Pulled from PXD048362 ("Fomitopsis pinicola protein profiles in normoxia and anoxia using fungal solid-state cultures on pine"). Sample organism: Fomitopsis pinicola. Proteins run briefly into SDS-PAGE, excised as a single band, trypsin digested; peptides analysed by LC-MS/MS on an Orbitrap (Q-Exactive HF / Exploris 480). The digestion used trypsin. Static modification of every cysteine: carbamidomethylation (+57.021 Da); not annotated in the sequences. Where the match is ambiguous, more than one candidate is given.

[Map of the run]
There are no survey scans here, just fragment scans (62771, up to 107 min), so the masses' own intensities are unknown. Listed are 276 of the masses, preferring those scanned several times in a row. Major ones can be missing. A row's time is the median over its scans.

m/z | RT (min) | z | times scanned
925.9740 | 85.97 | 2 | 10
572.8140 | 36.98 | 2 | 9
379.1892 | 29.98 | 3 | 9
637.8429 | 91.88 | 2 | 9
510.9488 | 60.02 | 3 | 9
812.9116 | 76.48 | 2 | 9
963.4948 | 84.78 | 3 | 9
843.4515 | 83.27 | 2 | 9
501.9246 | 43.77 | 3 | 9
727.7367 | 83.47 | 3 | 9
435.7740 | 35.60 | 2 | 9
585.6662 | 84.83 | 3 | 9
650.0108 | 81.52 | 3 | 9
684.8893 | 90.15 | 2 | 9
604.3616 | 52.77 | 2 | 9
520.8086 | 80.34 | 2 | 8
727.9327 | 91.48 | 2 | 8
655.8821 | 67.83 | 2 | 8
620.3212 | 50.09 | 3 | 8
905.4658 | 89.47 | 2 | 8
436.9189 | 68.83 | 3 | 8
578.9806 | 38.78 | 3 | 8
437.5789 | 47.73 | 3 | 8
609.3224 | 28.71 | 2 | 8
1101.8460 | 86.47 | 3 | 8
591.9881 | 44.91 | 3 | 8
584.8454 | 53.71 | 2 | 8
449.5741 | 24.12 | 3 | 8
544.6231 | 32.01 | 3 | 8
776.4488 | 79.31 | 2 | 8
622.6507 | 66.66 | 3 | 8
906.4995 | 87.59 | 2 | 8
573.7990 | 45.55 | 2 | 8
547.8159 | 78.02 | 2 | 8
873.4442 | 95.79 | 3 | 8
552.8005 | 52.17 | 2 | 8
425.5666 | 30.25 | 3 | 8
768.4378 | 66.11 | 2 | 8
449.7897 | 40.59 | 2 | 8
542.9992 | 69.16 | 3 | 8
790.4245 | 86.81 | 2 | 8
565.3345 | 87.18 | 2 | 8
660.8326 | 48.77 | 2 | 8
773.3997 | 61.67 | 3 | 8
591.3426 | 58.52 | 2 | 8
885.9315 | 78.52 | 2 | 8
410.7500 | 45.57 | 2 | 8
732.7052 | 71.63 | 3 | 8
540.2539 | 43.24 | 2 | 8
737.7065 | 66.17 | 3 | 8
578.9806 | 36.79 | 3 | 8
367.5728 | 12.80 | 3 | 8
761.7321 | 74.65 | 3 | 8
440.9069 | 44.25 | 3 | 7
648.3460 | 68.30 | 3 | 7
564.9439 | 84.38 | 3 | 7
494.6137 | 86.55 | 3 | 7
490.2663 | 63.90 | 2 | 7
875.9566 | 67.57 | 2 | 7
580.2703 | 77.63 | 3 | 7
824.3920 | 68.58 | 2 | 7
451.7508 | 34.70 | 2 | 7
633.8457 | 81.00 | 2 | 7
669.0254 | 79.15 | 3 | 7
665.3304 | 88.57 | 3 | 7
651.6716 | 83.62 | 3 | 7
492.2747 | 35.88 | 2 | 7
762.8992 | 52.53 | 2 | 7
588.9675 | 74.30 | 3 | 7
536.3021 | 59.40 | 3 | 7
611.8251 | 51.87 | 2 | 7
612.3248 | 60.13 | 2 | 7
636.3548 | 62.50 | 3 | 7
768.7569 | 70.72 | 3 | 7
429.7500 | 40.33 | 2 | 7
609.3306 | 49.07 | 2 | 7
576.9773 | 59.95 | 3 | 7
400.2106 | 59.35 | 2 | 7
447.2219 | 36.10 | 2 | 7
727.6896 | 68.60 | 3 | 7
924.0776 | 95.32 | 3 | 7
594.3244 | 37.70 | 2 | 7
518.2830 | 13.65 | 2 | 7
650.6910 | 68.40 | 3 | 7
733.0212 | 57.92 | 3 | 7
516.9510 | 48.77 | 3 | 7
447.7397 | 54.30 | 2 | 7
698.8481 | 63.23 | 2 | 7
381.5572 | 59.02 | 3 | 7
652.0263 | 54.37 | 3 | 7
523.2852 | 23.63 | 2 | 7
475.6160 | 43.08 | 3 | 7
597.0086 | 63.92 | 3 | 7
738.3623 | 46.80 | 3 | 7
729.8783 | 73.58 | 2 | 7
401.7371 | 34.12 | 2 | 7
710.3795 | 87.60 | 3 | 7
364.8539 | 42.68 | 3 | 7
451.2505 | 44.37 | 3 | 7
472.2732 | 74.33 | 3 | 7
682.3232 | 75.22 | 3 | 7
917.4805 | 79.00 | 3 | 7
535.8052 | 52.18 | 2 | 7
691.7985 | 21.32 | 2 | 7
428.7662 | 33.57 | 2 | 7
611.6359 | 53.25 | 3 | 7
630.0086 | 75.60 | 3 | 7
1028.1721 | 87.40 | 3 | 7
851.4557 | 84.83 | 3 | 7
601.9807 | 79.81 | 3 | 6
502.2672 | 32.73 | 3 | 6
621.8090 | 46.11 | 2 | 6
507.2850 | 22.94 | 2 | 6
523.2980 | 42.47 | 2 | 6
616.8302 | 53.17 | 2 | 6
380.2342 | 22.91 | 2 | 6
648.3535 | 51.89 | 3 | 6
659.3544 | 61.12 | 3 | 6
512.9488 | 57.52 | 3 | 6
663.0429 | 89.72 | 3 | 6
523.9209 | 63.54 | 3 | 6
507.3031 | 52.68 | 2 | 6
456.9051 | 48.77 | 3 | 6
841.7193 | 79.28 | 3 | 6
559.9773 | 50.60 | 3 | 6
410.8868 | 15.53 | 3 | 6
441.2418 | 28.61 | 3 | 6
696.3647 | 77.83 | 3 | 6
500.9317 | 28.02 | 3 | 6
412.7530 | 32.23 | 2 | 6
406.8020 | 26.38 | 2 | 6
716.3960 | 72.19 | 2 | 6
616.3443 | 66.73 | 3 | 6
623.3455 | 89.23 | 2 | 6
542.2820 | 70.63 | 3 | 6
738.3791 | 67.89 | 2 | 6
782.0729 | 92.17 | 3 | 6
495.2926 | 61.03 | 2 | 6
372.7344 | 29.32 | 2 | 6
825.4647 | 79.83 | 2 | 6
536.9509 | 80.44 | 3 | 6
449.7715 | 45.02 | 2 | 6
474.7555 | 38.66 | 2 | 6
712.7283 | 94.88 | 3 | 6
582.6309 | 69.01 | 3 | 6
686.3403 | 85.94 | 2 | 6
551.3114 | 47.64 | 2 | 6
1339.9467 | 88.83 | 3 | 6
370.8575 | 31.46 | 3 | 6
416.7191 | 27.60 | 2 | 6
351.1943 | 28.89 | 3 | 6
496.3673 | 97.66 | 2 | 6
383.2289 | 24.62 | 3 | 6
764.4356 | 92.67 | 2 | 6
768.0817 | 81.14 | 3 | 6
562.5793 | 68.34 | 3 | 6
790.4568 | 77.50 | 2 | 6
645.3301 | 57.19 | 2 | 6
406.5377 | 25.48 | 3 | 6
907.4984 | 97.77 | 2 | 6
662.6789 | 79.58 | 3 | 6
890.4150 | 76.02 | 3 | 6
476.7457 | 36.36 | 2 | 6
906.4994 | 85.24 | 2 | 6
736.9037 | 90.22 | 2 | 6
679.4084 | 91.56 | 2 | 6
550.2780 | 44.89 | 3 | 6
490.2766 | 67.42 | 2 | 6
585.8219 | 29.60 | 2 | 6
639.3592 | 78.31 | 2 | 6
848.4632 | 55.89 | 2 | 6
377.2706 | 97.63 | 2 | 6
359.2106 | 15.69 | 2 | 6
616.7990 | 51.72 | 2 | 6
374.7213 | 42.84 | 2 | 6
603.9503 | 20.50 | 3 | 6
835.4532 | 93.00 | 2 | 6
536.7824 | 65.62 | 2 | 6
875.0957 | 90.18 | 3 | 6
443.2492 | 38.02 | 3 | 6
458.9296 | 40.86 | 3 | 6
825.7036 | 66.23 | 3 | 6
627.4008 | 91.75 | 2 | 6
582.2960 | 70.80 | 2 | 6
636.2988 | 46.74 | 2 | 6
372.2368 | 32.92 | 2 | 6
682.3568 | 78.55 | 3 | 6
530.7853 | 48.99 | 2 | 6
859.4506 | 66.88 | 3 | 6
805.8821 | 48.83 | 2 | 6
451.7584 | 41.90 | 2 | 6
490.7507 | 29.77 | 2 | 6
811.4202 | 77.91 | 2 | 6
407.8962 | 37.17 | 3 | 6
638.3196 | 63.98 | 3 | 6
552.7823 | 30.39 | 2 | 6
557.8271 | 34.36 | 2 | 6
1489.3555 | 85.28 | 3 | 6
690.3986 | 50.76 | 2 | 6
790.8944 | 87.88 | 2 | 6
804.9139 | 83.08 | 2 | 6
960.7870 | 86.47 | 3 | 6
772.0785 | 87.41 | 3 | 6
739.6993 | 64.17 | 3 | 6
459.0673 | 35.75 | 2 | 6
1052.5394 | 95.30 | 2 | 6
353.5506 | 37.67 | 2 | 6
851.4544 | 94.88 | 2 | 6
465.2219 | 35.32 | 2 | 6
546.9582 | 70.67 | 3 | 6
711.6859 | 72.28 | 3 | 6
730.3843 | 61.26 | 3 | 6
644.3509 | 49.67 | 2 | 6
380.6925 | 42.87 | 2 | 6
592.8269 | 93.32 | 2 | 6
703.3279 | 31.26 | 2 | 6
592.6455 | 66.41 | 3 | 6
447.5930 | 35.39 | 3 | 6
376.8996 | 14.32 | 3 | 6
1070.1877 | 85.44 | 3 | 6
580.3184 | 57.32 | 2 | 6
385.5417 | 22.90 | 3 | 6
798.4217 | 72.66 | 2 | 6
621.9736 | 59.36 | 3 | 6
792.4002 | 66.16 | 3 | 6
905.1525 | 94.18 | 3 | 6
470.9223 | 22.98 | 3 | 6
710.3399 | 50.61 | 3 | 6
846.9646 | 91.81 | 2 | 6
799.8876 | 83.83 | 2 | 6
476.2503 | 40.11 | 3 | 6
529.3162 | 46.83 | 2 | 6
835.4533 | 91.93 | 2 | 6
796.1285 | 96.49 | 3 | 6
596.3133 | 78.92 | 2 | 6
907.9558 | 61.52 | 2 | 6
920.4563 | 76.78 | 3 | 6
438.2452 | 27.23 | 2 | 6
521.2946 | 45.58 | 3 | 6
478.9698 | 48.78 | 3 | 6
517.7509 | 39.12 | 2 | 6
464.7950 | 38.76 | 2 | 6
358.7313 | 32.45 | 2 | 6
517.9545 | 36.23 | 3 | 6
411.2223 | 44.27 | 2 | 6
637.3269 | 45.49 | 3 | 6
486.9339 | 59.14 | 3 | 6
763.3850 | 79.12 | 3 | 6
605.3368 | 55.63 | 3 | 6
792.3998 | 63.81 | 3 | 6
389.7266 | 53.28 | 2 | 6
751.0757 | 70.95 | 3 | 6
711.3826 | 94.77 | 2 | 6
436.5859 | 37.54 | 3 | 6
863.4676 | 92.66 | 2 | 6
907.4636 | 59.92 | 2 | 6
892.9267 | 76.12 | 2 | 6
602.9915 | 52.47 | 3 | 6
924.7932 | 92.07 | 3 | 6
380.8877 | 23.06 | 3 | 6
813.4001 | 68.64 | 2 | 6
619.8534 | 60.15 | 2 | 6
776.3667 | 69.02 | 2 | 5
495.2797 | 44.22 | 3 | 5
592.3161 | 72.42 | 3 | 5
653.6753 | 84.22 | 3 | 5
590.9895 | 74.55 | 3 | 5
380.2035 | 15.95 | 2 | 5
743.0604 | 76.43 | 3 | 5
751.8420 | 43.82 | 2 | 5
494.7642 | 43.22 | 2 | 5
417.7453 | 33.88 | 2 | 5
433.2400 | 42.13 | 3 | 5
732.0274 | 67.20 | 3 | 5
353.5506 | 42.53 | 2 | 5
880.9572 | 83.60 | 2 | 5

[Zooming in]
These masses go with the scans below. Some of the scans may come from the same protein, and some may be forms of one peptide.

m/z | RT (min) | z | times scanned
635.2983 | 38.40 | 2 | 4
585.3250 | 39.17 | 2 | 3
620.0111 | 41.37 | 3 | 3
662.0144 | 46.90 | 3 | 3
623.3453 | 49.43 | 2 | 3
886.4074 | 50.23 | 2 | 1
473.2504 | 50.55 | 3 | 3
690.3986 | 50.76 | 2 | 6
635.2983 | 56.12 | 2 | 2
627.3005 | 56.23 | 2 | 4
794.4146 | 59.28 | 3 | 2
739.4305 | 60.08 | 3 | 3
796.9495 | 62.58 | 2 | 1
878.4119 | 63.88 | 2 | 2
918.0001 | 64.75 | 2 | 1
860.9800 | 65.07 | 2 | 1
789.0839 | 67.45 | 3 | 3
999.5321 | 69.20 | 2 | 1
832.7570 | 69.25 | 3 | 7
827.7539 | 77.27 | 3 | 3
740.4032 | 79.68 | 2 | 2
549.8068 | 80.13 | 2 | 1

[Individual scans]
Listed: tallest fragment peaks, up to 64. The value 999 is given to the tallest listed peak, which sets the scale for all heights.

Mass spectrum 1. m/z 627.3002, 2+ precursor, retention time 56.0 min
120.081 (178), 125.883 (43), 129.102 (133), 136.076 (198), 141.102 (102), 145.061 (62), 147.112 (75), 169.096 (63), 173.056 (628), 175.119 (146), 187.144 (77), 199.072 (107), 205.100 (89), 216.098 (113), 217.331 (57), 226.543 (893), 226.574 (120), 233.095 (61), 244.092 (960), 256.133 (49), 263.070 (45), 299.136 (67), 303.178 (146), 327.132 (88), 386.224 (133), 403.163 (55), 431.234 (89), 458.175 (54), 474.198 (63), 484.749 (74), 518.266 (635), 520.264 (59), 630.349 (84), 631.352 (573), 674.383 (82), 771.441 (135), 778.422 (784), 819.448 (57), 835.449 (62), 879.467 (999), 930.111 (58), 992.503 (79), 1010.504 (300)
Identified fragments: 175.119 = y1 +R; 303.178 = y3 +GA; 431.234 = y4 +Q; 518.266 = y5 +S; 631.352 = y6 +I; 778.422 = y7 +F; 879.467 = y8 +T; 1010.504 = y9 +M; 173.056 = b2 +DG; 244.092 = b3 +A; 992.503 = y9-H2O; 145.061 = a2; 216.098 = a3; 205.100 = int MT-CO; 233.095 = int MT; 120.081 = imm. F
Possible sequences:
1. DGAMTFISQGAR, firm, 99%
From: Catalase (FOMPIDRAFT_1147363, S8E811, Fomitopsis schrenkii)

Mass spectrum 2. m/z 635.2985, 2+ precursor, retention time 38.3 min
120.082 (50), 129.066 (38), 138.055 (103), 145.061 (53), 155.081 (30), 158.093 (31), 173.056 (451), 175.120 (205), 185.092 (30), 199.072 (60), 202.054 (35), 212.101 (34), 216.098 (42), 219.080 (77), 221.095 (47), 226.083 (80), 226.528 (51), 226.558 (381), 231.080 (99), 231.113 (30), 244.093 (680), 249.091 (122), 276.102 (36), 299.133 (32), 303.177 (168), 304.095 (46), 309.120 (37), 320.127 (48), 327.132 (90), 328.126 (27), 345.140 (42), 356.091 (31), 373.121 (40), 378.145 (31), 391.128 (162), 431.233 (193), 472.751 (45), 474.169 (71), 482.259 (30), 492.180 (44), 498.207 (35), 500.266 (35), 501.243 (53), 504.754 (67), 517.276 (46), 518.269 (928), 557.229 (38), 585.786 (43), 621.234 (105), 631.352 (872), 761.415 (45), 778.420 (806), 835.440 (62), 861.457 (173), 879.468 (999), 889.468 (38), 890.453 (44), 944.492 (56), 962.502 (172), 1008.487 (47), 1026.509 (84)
Against scan 1, the neutral mass is about 16.00 Da heavier. The peaks in common include scan 1's b3, y1, y3, y4, y5, y6, y7 and y8. Shifted by that mass: scan 1's y9 to 1026.509.
Identified fragments: 175.120 = y1 +R; 303.177 = y3 +GA; 431.233 = y4 +Q; 518.269 = y5 +S; 631.352 = y6 +I; 778.420 = y7 +F; 879.468 = y8 +T; 1026.509 = y9 +M(+15.99); 173.056 = b2 +DG; 244.093 = b3 +A; 391.128 = b4 +M(+15.99); 492.180 = b5 +T; 158.093 = y1-NH3; 501.243 = y5-NH3; 861.457 = y8-H2O; 962.502 = y9-CH4SO; 1008.487 = y9-H2O; 504.754 = y9-H2O++; 226.083 = b3-H2O; 327.132 = b4-CH4SO; 373.121 = b4-H2O; 474.169 = b5-H2O; 621.234 = b6-H2O; 145.061 = a2; 216.098 = a3; 129.066 = int GA; 219.080 = int AM(+15.99); 221.095 = int M(+15.99)T-CO; 231.080 = int M(+15.99)T-H2O; 249.091 = int M(+15.99)T; 276.102 = int GAM(+15.99); 320.127 = int AM(+15.99)T; 120.082 = imm. F
Possible sequences:
1. DGAM(+15.99)TFISQGAR, firm, 99%
From: Catalase (FOMPIDRAFT_1147363, S8E811, Fomitopsis schrenkii)

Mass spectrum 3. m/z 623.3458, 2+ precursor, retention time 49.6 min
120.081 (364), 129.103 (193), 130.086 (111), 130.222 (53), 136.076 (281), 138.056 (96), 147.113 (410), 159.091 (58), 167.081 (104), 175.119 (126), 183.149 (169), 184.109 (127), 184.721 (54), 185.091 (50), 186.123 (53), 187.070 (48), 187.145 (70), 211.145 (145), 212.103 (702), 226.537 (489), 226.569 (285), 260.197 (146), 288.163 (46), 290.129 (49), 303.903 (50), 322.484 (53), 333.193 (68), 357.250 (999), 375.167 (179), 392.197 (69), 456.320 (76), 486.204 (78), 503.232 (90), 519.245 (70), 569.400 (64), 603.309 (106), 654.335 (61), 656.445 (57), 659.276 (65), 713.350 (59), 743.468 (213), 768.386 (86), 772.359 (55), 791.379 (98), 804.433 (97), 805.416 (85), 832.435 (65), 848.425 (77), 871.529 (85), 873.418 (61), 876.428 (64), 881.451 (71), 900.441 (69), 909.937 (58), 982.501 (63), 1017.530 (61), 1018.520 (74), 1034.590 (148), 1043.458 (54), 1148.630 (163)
Identified fragments: 147.113 = y1 +K; 260.197 = y2 +L; 357.250 = y3 +P; 456.320 = y4 +V; 569.400 = y5 +L; 656.445 = y6 +S; 743.468 = y7 +S; 871.529 = y8 +Q; 1034.590 = y9 +Y; 1148.630 = y10 +N; 212.103 = b2 +PN; 375.167 = b3 +Y; 503.232 = b4 +Q; 129.103 = y1-H2O; 130.086 = y1-NH3; 486.204 = b4-NH3; 659.276 = b6-H2O; 772.359 = b7-H2O; 184.109 = a2; 183.149 = int PL-CO; 211.145 = int PL; 136.076 = imm. Y
Possible sequences:
1. PNYQSSLVPLK, firm, 99%
From: Catalase (FOMPIDRAFT_1147363, S8E811, Fomitopsis schrenkii)

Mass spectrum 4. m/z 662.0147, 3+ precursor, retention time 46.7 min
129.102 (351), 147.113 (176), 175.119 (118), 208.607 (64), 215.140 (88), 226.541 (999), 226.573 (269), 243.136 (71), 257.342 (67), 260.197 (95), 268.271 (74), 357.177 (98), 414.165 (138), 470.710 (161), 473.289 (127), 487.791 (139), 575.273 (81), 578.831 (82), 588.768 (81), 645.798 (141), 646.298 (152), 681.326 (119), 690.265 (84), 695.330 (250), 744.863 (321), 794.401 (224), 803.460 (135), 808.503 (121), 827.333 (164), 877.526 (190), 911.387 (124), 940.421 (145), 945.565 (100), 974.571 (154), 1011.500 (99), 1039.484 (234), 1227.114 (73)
Identified fragments: 147.113 = y1 +K; 260.197 = y2 +L; 808.503 = y7; 945.565 = y8 +H; 473.289 = y8++; 690.265 = b6; 827.333 = b7 +H; 414.165 = b7++; 940.421 = b8 +L; 470.710 = b8++; 1039.484 = b9 +V; 588.768 = b10++ +H; 645.798 = b11++ +N; 695.330 = b12++ +V; 744.863 = b13++ +V; 794.401 = b14++ +V; 129.102 = y1-H2O; 646.298 = b11++ isotope
Possible sequences:
1. SDTDRDHLVHNVVVHLK, firm, 99%
From: Catalase (FOMPIDRAFT_1147363, S8E811, Fomitopsis schrenkii)

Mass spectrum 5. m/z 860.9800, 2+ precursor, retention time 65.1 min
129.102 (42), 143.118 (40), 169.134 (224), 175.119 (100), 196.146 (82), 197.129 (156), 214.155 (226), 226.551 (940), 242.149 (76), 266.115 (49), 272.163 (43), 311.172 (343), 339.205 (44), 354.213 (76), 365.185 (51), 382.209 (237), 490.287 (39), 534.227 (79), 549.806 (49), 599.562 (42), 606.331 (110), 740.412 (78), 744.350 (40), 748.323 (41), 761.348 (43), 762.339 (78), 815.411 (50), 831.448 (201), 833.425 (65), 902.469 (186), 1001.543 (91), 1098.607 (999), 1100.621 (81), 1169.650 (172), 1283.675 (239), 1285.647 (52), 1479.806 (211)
Identified fragments: 175.119 = y1 +R; 831.448 = y7; 902.469 = y8 +A; 1001.543 = y9 +V; 1098.607 = y10 +P; 549.806 = y10++; 1169.650 = y11 +A; 1283.675 = y12 +N; 1479.806 = y14 +PV; 740.412 = y14++; 242.149 = b2 +QL; 339.205 = b3 +P; 606.331 = b6-NH3; 214.155 = a2; 169.134 = int PV-CO; 197.129 = int PV; 311.172 = int PVN; 382.209 = int PVNA
Possible sequences:
1. QLPVNAPVAPVANFQR, firm, 99%
From: Catalase (FOMPIDRAFT_1147363, S8E811, Fomitopsis schrenkii)

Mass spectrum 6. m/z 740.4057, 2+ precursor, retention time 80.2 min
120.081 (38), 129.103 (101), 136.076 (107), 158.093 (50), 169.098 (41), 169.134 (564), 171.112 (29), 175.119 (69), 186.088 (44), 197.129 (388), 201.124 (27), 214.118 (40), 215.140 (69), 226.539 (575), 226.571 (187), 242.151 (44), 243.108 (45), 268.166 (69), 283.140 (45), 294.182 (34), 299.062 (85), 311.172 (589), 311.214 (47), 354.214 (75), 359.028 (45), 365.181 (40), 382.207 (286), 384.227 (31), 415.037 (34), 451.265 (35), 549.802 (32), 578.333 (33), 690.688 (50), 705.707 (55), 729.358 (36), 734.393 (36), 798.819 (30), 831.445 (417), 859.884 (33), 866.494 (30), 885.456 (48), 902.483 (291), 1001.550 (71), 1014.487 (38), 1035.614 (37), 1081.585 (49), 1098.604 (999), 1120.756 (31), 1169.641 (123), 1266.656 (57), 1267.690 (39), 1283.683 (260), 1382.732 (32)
Against scan 5, the neutral mass is about 241.15 Da lighter. The peaks in common include scan 5's y1, y7, y8, y9, y10, y10++, y11 and y12.
Identified fragments: 175.119 = y1 +R; 734.393 = y6; 831.445 = y7 +P; 902.483 = y8 +A; 1001.550 = y9 +V; 1098.604 = y10 +P; 549.802 = y10++; 1169.641 = y11 +A; 1283.683 = y12 +N; 197.129 = b2 +PV; 311.172 = b3 +N; 382.207 = b4 +A; 578.333 = b6 +PV; 158.093 = y1-NH3; 885.456 = y8-NH3; 1081.585 = y10-NH3; 1266.656 = y12-NH3; 365.181 = b4-NH3; 169.134 = a2; 354.214 = a4; 169.098 = int AP; 171.112 = int VA; 186.088 = int NA; 214.118 = int VN; 268.166 = int APV; 283.140 = int NAP; 120.081 = imm. F
Possible sequences:
1. PVNAPVAPVANFQR, firm, 99%
From: Catalase (FOMPIDRAFT_1147363, S8E811, Fomitopsis schrenkii)

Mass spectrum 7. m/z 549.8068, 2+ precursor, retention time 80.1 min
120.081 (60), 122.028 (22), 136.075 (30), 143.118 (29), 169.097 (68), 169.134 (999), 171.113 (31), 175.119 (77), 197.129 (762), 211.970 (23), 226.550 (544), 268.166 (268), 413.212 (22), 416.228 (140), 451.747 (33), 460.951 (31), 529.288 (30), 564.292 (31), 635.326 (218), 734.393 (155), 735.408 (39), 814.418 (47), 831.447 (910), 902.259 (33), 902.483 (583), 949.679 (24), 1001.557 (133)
Compared with scan 6, the neutral mass is about 381.20 Da lighter. Shared peaks include scan 6's b2, y1, y6, y7, y8 and y9.
Identified fragments: 175.119 = y1 +R; 564.292 = y4 +NFQ; 635.326 = y5 +A; 734.393 = y6 +V; 831.447 = y7 +P; 416.228 = y7++; 902.483 = y8 +A; 451.747 = y8++; 1001.557 = y9 +V; 197.129 = b2 +PV; 268.166 = b3 +A; 814.418 = y7-NH3; 169.134 = a2; 143.118 = int VA-CO; 169.097 = int AP; 171.113 = int VA; 120.081 = imm. F
Possible sequences:
1. PVAPVANFQR, firm, 99%
From: Catalase (FOMPIDRAFT_1147363, S8E811, Fomitopsis schrenkii)

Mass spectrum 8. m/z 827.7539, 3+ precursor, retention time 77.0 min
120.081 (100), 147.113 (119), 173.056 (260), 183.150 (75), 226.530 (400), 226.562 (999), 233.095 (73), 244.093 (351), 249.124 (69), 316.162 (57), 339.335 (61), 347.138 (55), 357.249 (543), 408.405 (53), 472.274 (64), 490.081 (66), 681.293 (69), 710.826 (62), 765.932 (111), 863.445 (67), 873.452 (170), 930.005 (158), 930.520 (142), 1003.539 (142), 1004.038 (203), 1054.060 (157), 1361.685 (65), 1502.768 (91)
Identified fragments: 147.113 = y1 +K; 357.249 = y3 +PL; 873.452 = y16++; 930.005 = y17++ +I; 1003.539 = y18++ +F; 1054.060 = y19++ +T; 173.056 = b2 +DG; 244.093 = b3 +A; 233.095 = int MT; 249.124 = int TF; 120.081 = imm. F; 1004.038 = y18++ isotope
Possible sequences:
1. DGAMTFISQGARPN(+0.98)YQSSLVPLK, speculative, 35%
2. DGAMTFISQGARPNYQ(+0.98)SSLVPLK, speculative, 25%
3. DGAMTFISQ(+0.98)GARPNYQSSLVPLK, speculative, 20%
From: Catalase (FOMPIDRAFT_1147363, S8E811, Fomitopsis schrenkii)

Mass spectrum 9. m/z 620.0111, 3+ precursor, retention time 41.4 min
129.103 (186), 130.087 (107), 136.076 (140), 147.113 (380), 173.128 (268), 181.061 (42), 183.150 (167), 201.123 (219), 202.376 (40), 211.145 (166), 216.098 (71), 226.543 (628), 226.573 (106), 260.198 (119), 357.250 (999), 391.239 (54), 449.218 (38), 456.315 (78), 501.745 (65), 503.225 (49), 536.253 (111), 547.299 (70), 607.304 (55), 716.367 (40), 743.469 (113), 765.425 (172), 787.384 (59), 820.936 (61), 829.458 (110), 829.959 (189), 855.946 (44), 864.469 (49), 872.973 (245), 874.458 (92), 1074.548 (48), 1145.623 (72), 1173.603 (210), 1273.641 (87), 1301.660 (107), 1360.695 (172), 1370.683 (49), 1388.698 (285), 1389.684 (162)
Relative to scan 3, this peptide measures about 612.33 Da heavier. The peaks in common include scan 3's y1, y2, y3, y4 and y7.
Identified fragments: 147.113 = y1 +K; 260.198 = y2 +L; 357.250 = y3 +P; 456.315 = y4 +V; 743.469 = y7 +SSL; 765.425 = y14++; 829.458 = y15++ +Q; 872.973 = y16++ +S; 201.123 = b2 +IS; 129.103 = y1-H2O; 130.087 = y1-NH3; 820.936 = y15-NH3++; 864.469 = y16-NH3++; 173.128 = a2; 183.150 = int PL-CO; 211.145 = int PL; 216.098 = int SQ; 503.225 = int PNYQ; 136.076 = imm. Y; 829.959 = y15++ isotope
Possible sequences:
1. ISQGARPNYQSSLVPLK, firm, 99%
From: Catalase (FOMPIDRAFT_1147363, S8E811, Fomitopsis schrenkii)

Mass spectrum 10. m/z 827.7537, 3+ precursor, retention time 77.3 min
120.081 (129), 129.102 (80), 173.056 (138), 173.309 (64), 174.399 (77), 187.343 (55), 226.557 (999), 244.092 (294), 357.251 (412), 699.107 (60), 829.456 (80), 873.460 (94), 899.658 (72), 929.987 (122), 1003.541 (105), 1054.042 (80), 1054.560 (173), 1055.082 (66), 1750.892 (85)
Identified fragments: 357.251 = y3 +PLK; 873.460 = y16++; 929.987 = y17++ +I; 1003.541 = y18++ +F; 1054.042 = y19++ +T; 173.056 = b2 +DG; 244.092 = b3 +A; 129.102 = y1-H2O; 120.081 = imm. F
Possible sequences:
1. DGAMTFISQGARPN(+0.98)YQSSLVPLK, speculative, 35%
2. DGAMTFISQGARPNYQ(+0.98)SSLVPLK, speculative, 25%
3. DGAMTFISQ(+0.98)GARPNYQSSLVPLK, speculative, 20%
From: Catalase (FOMPIDRAFT_1147363, S8E811, Fomitopsis schrenkii)

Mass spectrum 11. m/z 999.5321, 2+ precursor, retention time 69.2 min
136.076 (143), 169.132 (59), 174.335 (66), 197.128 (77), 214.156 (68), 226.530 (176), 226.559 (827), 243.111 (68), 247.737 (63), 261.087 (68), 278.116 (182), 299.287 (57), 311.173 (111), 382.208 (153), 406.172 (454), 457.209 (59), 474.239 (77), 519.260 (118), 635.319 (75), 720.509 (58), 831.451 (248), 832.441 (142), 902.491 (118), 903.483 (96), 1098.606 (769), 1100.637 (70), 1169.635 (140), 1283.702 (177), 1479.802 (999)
Relative to scan 5, this peptide measures about 277.10 Da heavier. Recurring here: that scan's y7, y10, y11, y12 and y14. Moved by the same mass: scan 5's b2 to 519.260 (b4 here).
Identified fragments: 635.319 = y5; 831.451 = y7 +PV; 902.491 = y8 +A; 1098.606 = y10 +PV; 1169.635 = y11 +A; 1283.702 = y12 +N; 1479.802 = y14 +PV; 278.116 = b2 +YN; 406.172 = b3 +Q; 519.260 = b4 +L; 261.087 = b2-NH3; 197.128 = int PV; 243.111 = int NQ; 311.173 = int PVN; 382.208 = int PVNA; 136.076 = imm. Y
Possible sequences:
1. YNQLPVNAPVAPVANFQR, firm, 99%
From: Catalase (FOMPIDRAFT_1147363, S8E811, Fomitopsis schrenkii)

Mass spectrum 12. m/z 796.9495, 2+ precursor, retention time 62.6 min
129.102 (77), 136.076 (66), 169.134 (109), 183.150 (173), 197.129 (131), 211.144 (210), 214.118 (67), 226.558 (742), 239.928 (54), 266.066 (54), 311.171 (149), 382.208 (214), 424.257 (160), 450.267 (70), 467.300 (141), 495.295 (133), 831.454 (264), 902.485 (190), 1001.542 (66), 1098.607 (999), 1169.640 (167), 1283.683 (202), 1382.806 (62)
Relative to scan 6, the neutral mass is about 113.09 Da heavier. Shared peaks include scan 6's y7, y8, y9, y10, y11 and y12. Moved by the same mass: scan 6's b3 to 424.257 (b4 here), b4 to 495.295 (b5 here).
Identified fragments: 831.454 = y7; 902.485 = y8 +A; 1001.542 = y9 +V; 1098.607 = y10 +P; 1169.640 = y11 +A; 1283.683 = y12 +N; 211.144 = b2 +LP; 424.257 = b4 +VN; 495.295 = b5 +A; 183.150 = a2; 467.300 = a5; 169.134 = int PV-CO; 197.129 = int PV; 214.118 = int VN; 311.171 = int PVN; 382.208 = int PVNA
Possible sequences:
1. LPVNAPVAPVANFQR, firm, 99%
From: Catalase (FOMPIDRAFT_1147363, S8E811, Fomitopsis schrenkii)

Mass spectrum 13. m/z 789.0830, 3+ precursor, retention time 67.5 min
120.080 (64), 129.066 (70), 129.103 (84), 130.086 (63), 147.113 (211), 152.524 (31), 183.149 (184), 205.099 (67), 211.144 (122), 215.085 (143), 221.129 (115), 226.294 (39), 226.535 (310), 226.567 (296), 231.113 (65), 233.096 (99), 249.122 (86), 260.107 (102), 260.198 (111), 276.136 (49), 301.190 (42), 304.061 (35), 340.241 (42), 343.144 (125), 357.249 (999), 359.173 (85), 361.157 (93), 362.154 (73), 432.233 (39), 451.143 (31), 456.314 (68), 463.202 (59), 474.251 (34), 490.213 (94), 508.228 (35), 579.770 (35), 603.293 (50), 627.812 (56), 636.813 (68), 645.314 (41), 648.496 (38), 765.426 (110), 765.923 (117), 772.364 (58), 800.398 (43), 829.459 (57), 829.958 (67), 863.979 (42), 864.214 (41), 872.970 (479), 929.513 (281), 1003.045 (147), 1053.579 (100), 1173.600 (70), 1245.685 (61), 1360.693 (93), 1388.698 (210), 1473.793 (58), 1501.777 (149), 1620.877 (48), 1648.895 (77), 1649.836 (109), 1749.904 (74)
Relative to scan 9, this peptide measures about 507.22 Da heavier. The peaks in common include that scan's y1, y2, y3, y4, y14++, y15++ and y16++.
Identified fragments: 147.113 = y1 +K; 260.198 = y2 +L; 357.249 = y3 +P; 456.314 = y4 +V; 1245.685 = y11; 765.426 = y14++ +GAR; 829.459 = y15++ +Q; 872.970 = y16++ +S; 929.513 = y17++ +I; 1003.045 = y18++ +F; 1053.579 = y19++ +T; 129.066 = b2 +GA; 260.107 = b3 +M; 361.157 = b4 +T; 508.228 = b5 +F; 129.103 = y1-H2O; 130.086 = y1-NH3; 863.979 = y16-H2O++; 343.144 = b4-H2O; 490.213 = b5-H2O; 603.293 = b6-H2O; 183.149 = int PL-CO; 205.099 = int MT-CO; 211.144 = int PL; 215.085 = int MT-H2O; 221.129 = int TF-CO; 231.113 = int TF-H2O; 233.096 = int MT; 249.122 = int TF; 120.080 = imm. F; 765.923 = y14++ isotope; 829.958 = y15++ isotope
Possible sequences:
1. GAMTFISQGARPNYQSSLVPLK, firm, 99%
From: Catalase (FOMPIDRAFT_1147363, S8E811, Fomitopsis schrenkii)

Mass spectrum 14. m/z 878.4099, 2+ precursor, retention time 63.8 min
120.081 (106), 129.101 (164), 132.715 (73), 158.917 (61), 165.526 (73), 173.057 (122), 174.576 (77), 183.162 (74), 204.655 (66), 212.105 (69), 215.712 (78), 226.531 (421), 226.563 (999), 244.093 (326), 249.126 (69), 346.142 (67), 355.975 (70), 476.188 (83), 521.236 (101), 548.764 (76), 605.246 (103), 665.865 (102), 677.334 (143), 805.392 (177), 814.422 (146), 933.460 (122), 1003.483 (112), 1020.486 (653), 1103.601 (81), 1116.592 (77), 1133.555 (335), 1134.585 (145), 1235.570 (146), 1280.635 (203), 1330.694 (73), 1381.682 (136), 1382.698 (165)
Against scan 1, this peptide measures about 502.22 Da heavier. Recurring here: scan 1's b2 and b3. Shifted by that mass: scan 1's y1 to 677.334 (y5 here), y3 to 805.392 (y7 here), y4 to 933.460 (y8 here), y5 to 1020.486 (y9 here), y6 to 1133.555 (y10 here).
Identified fragments: 521.236 = y4; 677.334 = y5 +R; 805.392 = y7 +GA; 933.460 = y8 +Q; 1020.486 = y9 +S; 1133.555 = y10 +I; 1280.635 = y11 +F; 1381.682 = y12 +T; 173.057 = b2 +DG; 244.093 = b3 +A; 476.188 = b5 +MT; 1235.570 = b12; 605.246 = b6-H2O; 120.081 = imm. F
Possible sequences:
1. DGAMTFISQGARPNYQ, firm, 99%
From: Catalase (FOMPIDRAFT_1147363, S8E811, Fomitopsis schrenkii)

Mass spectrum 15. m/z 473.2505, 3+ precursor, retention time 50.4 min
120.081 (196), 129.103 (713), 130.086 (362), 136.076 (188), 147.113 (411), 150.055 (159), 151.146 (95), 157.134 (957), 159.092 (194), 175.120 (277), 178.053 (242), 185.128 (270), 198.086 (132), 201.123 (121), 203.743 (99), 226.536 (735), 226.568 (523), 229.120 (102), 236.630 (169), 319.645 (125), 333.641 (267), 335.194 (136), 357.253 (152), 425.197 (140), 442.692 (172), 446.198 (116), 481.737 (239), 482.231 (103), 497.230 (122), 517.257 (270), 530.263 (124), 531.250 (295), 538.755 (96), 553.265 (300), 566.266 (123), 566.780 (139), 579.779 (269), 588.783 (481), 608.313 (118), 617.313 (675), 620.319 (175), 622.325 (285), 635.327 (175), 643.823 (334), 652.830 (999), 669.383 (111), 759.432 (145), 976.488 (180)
Identified fragments: 147.113 = y1 +K; 357.253 = y3 +PL; 976.488 = y10; 617.313 = y13++ +SGI; 652.830 = y14++ +A; 185.128 = b2 +IA; 129.103 = y1-H2O; 130.086 = y1-NH3; 608.313 = y13-H2O++; 643.823 = y14-H2O++; 157.134 = a2
Possible sequences:
1. IASGIGEAPGVAPLK, carrying a calcium ion in place of two protons (+37.947 Da) at an undetermined site, tentative, 40%
From: Catalase (FOMPIDRAFT_1147363, S8E811, Fomitopsis schrenkii), if the peptide is right

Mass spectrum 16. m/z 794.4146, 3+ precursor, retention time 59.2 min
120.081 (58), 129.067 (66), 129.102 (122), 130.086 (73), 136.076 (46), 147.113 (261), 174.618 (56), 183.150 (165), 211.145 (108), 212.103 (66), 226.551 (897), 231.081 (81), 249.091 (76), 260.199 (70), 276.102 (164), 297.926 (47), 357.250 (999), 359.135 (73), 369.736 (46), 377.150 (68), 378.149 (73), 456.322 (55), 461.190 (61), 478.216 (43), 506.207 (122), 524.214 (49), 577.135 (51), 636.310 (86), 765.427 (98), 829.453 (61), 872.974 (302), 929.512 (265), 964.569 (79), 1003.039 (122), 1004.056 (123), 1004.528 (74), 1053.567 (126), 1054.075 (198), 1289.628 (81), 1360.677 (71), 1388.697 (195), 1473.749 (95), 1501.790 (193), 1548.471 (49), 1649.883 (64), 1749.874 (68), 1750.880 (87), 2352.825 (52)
Against scan 13, the neutral mass is about 15.99 Da heavier. Recurring here: that scan's y3, y4, y14++, y15++, y16++, y17++, y18++ and y19++. Shifted by that mass: that scan's b3 to 276.102, b4 to 377.150, b5 to 524.214.
Identified fragments: 147.113 = y1 +K; 260.199 = y2 +L; 357.250 = y3 +P; 456.322 = y4 +V; 765.427 = y14++; 829.453 = y15++ +Q; 872.974 = y16++ +S; 929.512 = y17++ +I; 1003.039 = y18++ +F; 1053.567 = y19++ +T; 129.067 = b2 +GA; 276.102 = b3 +M(+15.99); 377.150 = b4 +T; 524.214 = b5 +F; 129.102 = y1-H2O; 130.086 = y1-NH3; 212.103 = b3-CH4SO; 359.135 = b4-H2O; 506.207 = b5-H2O; 183.150 = int PL-CO; 211.145 = int PL; 231.081 = int M(+15.99)T-H2O; 249.091 = int M(+15.99)T; 120.081 = imm. F; 136.076 = imm. Y; 1054.075 = y19++ isotope
Possible sequences:
1. GAM(+15.99)TFISQGARPNYQSSLVPLK, firm, 99%
From: Catalase (FOMPIDRAFT_1147363, S8E811, Fomitopsis schrenkii)

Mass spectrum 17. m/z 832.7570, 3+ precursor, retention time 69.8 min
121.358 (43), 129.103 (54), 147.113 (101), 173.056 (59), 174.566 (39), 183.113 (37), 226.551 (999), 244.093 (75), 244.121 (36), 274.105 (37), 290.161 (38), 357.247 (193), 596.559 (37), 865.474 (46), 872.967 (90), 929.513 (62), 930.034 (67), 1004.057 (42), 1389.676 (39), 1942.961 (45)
Against scan 16, the neutral mass is about 115.03 Da heavier. The peaks in common include scan 16's y1, y3, y16++ and y17++. Moved by the same mass: scan 16's b2 to 244.093 (b3 here).
Identified fragments: 147.113 = y1 +K; 357.247 = y3 +PL; 872.967 = y16++; 929.513 = y17++ +I; 173.056 = b2 +DG; 244.093 = b3 +A; 129.103 = y1-H2O
Possible sequences:
1. DGAM(+15.99)TFISQGARPNYQSSLVPLK, good, 90%
From: Catalase (FOMPIDRAFT_1147363, S8E811, Fomitopsis schrenkii)

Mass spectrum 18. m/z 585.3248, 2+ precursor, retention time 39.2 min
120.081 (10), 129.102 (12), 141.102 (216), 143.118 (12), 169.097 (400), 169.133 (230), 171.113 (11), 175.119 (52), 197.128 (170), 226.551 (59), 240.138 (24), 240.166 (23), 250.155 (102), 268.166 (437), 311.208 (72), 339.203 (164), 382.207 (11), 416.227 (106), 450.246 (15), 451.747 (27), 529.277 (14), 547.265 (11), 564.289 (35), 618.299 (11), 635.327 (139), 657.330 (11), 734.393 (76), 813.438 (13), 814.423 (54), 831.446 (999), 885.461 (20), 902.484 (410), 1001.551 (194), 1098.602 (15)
Compared with scan 7, the neutral mass is about 71.04 Da heavier. The peaks in common include that scan's y4, y5, y6, y7, y7++, y8, y8++ and y9. Moved by the same mass: scan 7's b2 to 268.166 (b3 here), b3 to 339.203 (b4 here).
Identified fragments: 175.119 = y1 +R; 450.246 = y3 +FQ; 564.289 = y4 +N; 635.327 = y5 +A; 734.393 = y6 +V; 831.446 = y7 +P; 416.227 = y7++; 902.484 = y8 +A; 451.747 = y8++; 1001.551 = y9 +V; 1098.602 = y10 +P; 169.097 = b2 +AP; 268.166 = b3 +V; 339.203 = b4 +A; 547.265 = y4-NH3; 618.299 = y5-NH3; 814.423 = y7-NH3; 885.461 = y8-NH3; 250.155 = b3-H2O; 141.102 = a2; 311.208 = a4; 143.118 = int VA-CO; 169.133 = int PV-CO; 171.113 = int VA; 197.128 = int PV; 382.207 = int PVAN; 529.277 = int PVANF; 120.081 = imm. F
Possible sequences:
1. APVAPVANFQR, firm, 99%
From: Catalase (FOMPIDRAFT_1147363, S8E811, Fomitopsis schrenkii)

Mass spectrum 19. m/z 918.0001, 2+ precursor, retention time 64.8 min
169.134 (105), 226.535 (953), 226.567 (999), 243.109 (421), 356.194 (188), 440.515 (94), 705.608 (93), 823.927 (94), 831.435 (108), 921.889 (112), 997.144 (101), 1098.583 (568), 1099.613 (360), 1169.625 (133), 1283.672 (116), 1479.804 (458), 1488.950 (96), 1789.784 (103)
Relative to scan 5, this peptide measures about 114.04 Da heavier. The peaks in common include scan 5's y7, y10, y11, y12 and y14. Moved by the same mass: that scan's b2 to 356.194 (b3 here).
Identified fragments: 831.435 = y7; 1098.583 = y10 +PVA; 1169.625 = y11 +A; 1283.672 = y12 +N; 1479.804 = y14 +PV; 243.109 = b2 +NQ; 356.194 = b3 +L
Possible sequences:
1. NQLPVNAPVAPVANFQR, good, 90%
From: Catalase (FOMPIDRAFT_1147363, S8E811, Fomitopsis schrenkii)

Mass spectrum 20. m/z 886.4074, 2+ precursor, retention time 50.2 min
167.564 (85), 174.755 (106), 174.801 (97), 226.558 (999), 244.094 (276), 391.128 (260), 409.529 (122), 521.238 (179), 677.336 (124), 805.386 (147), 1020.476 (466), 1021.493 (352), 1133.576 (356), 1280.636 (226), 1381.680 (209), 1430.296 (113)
Against scan 14, the neutral mass is about 16.00 Da heavier. Shared peaks include that scan's b3, y4, y5, y7, y9, y10, y11 and y12.
Identified fragments: 521.238 = y4; 677.336 = y5 +R; 805.386 = y7 +GA; 1020.476 = y9 +SQ; 1133.576 = y10 +I; 1280.636 = y11 +F; 1381.680 = y12 +T; 244.094 = b3 +DGA; 391.128 = b4 +M(+15.99)
Possible sequences:
1. DGAM(+15.99)TFISQGARPNYQ, firm, 99%
From: Catalase (FOMPIDRAFT_1147363, S8E811, Fomitopsis schrenkii)

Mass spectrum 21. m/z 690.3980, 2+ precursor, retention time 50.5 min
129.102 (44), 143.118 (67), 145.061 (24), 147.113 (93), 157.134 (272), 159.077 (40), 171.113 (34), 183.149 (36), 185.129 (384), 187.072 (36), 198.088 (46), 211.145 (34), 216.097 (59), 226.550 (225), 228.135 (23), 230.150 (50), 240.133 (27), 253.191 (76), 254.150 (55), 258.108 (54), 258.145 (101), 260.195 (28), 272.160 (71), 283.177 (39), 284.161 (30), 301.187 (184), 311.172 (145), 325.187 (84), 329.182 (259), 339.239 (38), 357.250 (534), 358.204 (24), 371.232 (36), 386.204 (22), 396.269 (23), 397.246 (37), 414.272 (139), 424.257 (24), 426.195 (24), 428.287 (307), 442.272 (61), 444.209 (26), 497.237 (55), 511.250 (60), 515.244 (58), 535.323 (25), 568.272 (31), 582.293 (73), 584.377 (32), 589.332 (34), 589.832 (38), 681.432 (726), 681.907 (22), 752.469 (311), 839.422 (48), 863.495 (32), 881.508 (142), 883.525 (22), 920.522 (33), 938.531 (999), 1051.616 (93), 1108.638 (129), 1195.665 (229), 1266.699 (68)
Identified fragments: 147.113 = y1 +K; 260.195 = y2 +L; 357.250 = y3 +P; 428.287 = y4 +A; 584.377 = y6 +GV; 681.432 = y7 +P; 752.469 = y8 +A; 881.508 = y9 +E; 938.531 = y10 +G; 1051.616 = y11 +I; 1108.638 = y12 +G; 1195.665 = y13 +S; 1266.699 = y14 +A; 185.129 = b2 +IA; 272.160 = b3 +S; 329.182 = b4 +G; 129.102 = y1-H2O; 339.239 = y3-H2O; 863.495 = y9-H2O; 920.522 = y10-H2O; 589.332 = y13-H2O++; 589.832 = y13-NH3++; 254.150 = b3-H2O; 311.172 = b4-H2O; 424.257 = b5-H2O; 157.134 = a2; 301.187 = a4; 143.118 = int GI-CO; 145.061 = int SG; 159.077 = int AS; 171.113 = int GI; 183.149 = int PL-CO; 187.072 = int GE; 198.088 = int ASG-H2O; 211.145 = int PL; 216.097 = int ASG; 228.135 = int GIG; 240.133 = int SGI-H2O; 258.108 = int GEA; 258.145 = int SGI; 325.187 = int APGV; 535.323 = int PGVAPL
Possible sequences:
1. IASGIGEAPGVAPLK, firm, 99%
From: Catalase (FOMPIDRAFT_1147363, S8E811, Fomitopsis schrenkii)

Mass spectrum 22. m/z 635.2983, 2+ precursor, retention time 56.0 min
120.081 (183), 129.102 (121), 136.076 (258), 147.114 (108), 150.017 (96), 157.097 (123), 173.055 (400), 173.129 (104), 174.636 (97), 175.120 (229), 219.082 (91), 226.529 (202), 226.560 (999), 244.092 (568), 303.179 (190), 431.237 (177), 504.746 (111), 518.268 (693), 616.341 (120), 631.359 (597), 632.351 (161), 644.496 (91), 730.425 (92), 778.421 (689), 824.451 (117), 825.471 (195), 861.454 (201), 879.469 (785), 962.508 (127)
Same precursor as scan 2, but 18 min later. Shared peaks include that scan's b3, y1, y3, y4, y5, y6, y7 and y8.
Identified fragments: 175.120 = y1 +R; 303.179 = y3 +GA; 431.237 = y4 +Q; 518.268 = y5 +S; 631.359 = y6 +I; 778.421 = y7 +F; 879.469 = y8 +T; 173.055 = b2 +DG; 244.092 = b3 +A; 861.454 = y8-H2O; 962.508 = y9-CH4SO; 504.746 = y9-H2O++; 219.082 = int AM(+15.99); 120.081 = imm. F
Possible sequences:
1. DGAM(+15.99)TFISQGAR, firm, 99%
From: Catalase (FOMPIDRAFT_1147363, S8E811, Fomitopsis schrenkii)

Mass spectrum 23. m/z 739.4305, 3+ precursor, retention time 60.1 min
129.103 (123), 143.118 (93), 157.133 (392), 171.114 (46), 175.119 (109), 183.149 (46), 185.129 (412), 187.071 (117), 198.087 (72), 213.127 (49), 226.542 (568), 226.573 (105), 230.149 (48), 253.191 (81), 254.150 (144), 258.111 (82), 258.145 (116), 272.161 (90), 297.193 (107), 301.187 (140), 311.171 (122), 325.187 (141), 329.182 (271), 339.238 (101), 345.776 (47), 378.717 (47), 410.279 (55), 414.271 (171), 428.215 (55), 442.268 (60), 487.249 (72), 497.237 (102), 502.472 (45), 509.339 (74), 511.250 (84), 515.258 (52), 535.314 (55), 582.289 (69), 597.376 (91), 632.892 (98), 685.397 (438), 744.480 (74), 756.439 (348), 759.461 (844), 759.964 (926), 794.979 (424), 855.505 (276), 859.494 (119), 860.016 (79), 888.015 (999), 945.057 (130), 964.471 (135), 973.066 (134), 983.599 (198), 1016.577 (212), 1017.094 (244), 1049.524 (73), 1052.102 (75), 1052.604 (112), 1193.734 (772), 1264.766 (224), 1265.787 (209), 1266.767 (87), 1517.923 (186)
Against scan 21, the neutral mass is about 836.49 Da heavier. Recurring here: that scan's b2, b3 and b4. Shifted by that mass: scan 21's y1 to 983.599 (y10 here), y3 to 1193.734 (y12 here), y4 to 1264.766 (y13 here), y7 to 1517.923 (y16 here).
Identified fragments: 175.119 = y1 +R; 685.397 = y7; 756.439 = y8 +A; 378.717 = y8++; 855.505 = y9 +V; 983.599 = y10 +K; 1193.734 = y12 +PL; 597.376 = y12++; 1264.766 = y13 +A; 632.892 = y13++; 1517.923 = y16 +PGV; 759.461 = y16++; 794.979 = y17++ +A; 859.494 = y18++ +E; 888.015 = y19++ +G; 973.066 = y21++ +GI; 1016.577 = y22++ +S; 1052.102 = y23++ +A; 185.129 = b2 +IA; 272.161 = b3 +S; 329.182 = b4 +G; 442.268 = b5 +I; 254.150 = b3-H2O; 311.171 = b4-H2O; 157.133 = a2; 301.187 = a4; 414.271 = a5; 143.118 = int GI-CO; 171.114 = int GI; 187.071 = int GE; 258.145 = int SGI; 325.187 = int APGV; 339.238 = int PLK; 410.279 = int APLK; 759.964 = y16++ isotope; 1052.604 = y23++ isotope
Possible sequences:
1. IASGIGEAPGVAPLKVAPASAAIR, firm, 99%
From: Catalase (FOMPIDRAFT_1147363, S8E811, Fomitopsis schrenkii)

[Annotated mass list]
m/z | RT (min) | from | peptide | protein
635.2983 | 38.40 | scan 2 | DGAM(+15.99)TFISQGAR | Catalase (S8E811)
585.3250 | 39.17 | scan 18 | APVAPVANFQR | Catalase (S8E811)
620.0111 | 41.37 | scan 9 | ISQGARPNYQSSLVPLK | Catalase (S8E811)
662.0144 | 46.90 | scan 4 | SDTDRDHLVHNVVVHLK | Catalase (S8E811)
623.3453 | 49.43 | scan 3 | PNYQSSLVPLK | Catalase (S8E811)
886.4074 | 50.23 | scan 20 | DGAM(+15.99)TFISQGARPNYQ | Catalase (S8E811)
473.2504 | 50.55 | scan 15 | IASGIGEAPGVAPLK with a calcium ion in place of two protons (+37.947 Da) (unlocalised) (only a guess) | Catalase (S8E811), if the peptide is right
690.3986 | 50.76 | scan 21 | IASGIGEAPGVAPLK | Catalase (S8E811)
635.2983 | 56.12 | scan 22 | DGAM(+15.99)TFISQGAR | Catalase (S8E811)
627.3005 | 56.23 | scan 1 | DGAMTFISQGAR | Catalase (S8E811)
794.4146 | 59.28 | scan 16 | GAM(+15.99)TFISQGARPNYQSSLVPLK | Catalase (S8E811)
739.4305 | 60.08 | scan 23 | IASGIGEAPGVAPLKVAPASAAIR | Catalase (S8E811)
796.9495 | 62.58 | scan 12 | LPVNAPVAPVANFQR | Catalase (S8E811)
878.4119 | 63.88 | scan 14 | DGAMTFISQGARPNYQ | Catalase (S8E811)
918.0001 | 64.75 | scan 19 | NQLPVNAPVAPVANFQR | Catalase (S8E811)
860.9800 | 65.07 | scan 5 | QLPVNAPVAPVANFQR | Catalase (S8E811)
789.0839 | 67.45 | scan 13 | GAMTFISQGARPNYQSSLVPLK | Catalase (S8E811)
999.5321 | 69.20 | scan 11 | YNQLPVNAPVAPVANFQR | Catalase (S8E811)
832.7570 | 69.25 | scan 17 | DGAM(+15.99)TFISQGARPNYQSSLVPLK | Catalase (S8E811)
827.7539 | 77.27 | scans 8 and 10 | DGAMTFISQGARPN(+0.98)YQSSLVPLK (site uncertain) | Catalase (S8E811)
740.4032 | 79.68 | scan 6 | PVNAPVAPVANFQR | Catalase (S8E811)
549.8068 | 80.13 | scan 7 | PVAPVANFQR | Catalase (S8E811)

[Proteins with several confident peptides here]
- Scans 1, 2, 3, 4, 5, 6, 7, 8, 9, 10, 11, 12, 13, 14, 16, 17, 18, 19, 20, 21, 22 and 23: 16 peptides of Catalase (FOMPIDRAFT_1147363, S8E811, Fomitopsis schrenkii). These scans cover residues 358-398, 440-456 and 482-505 of its 512 residues. Scan 15 may belong here too.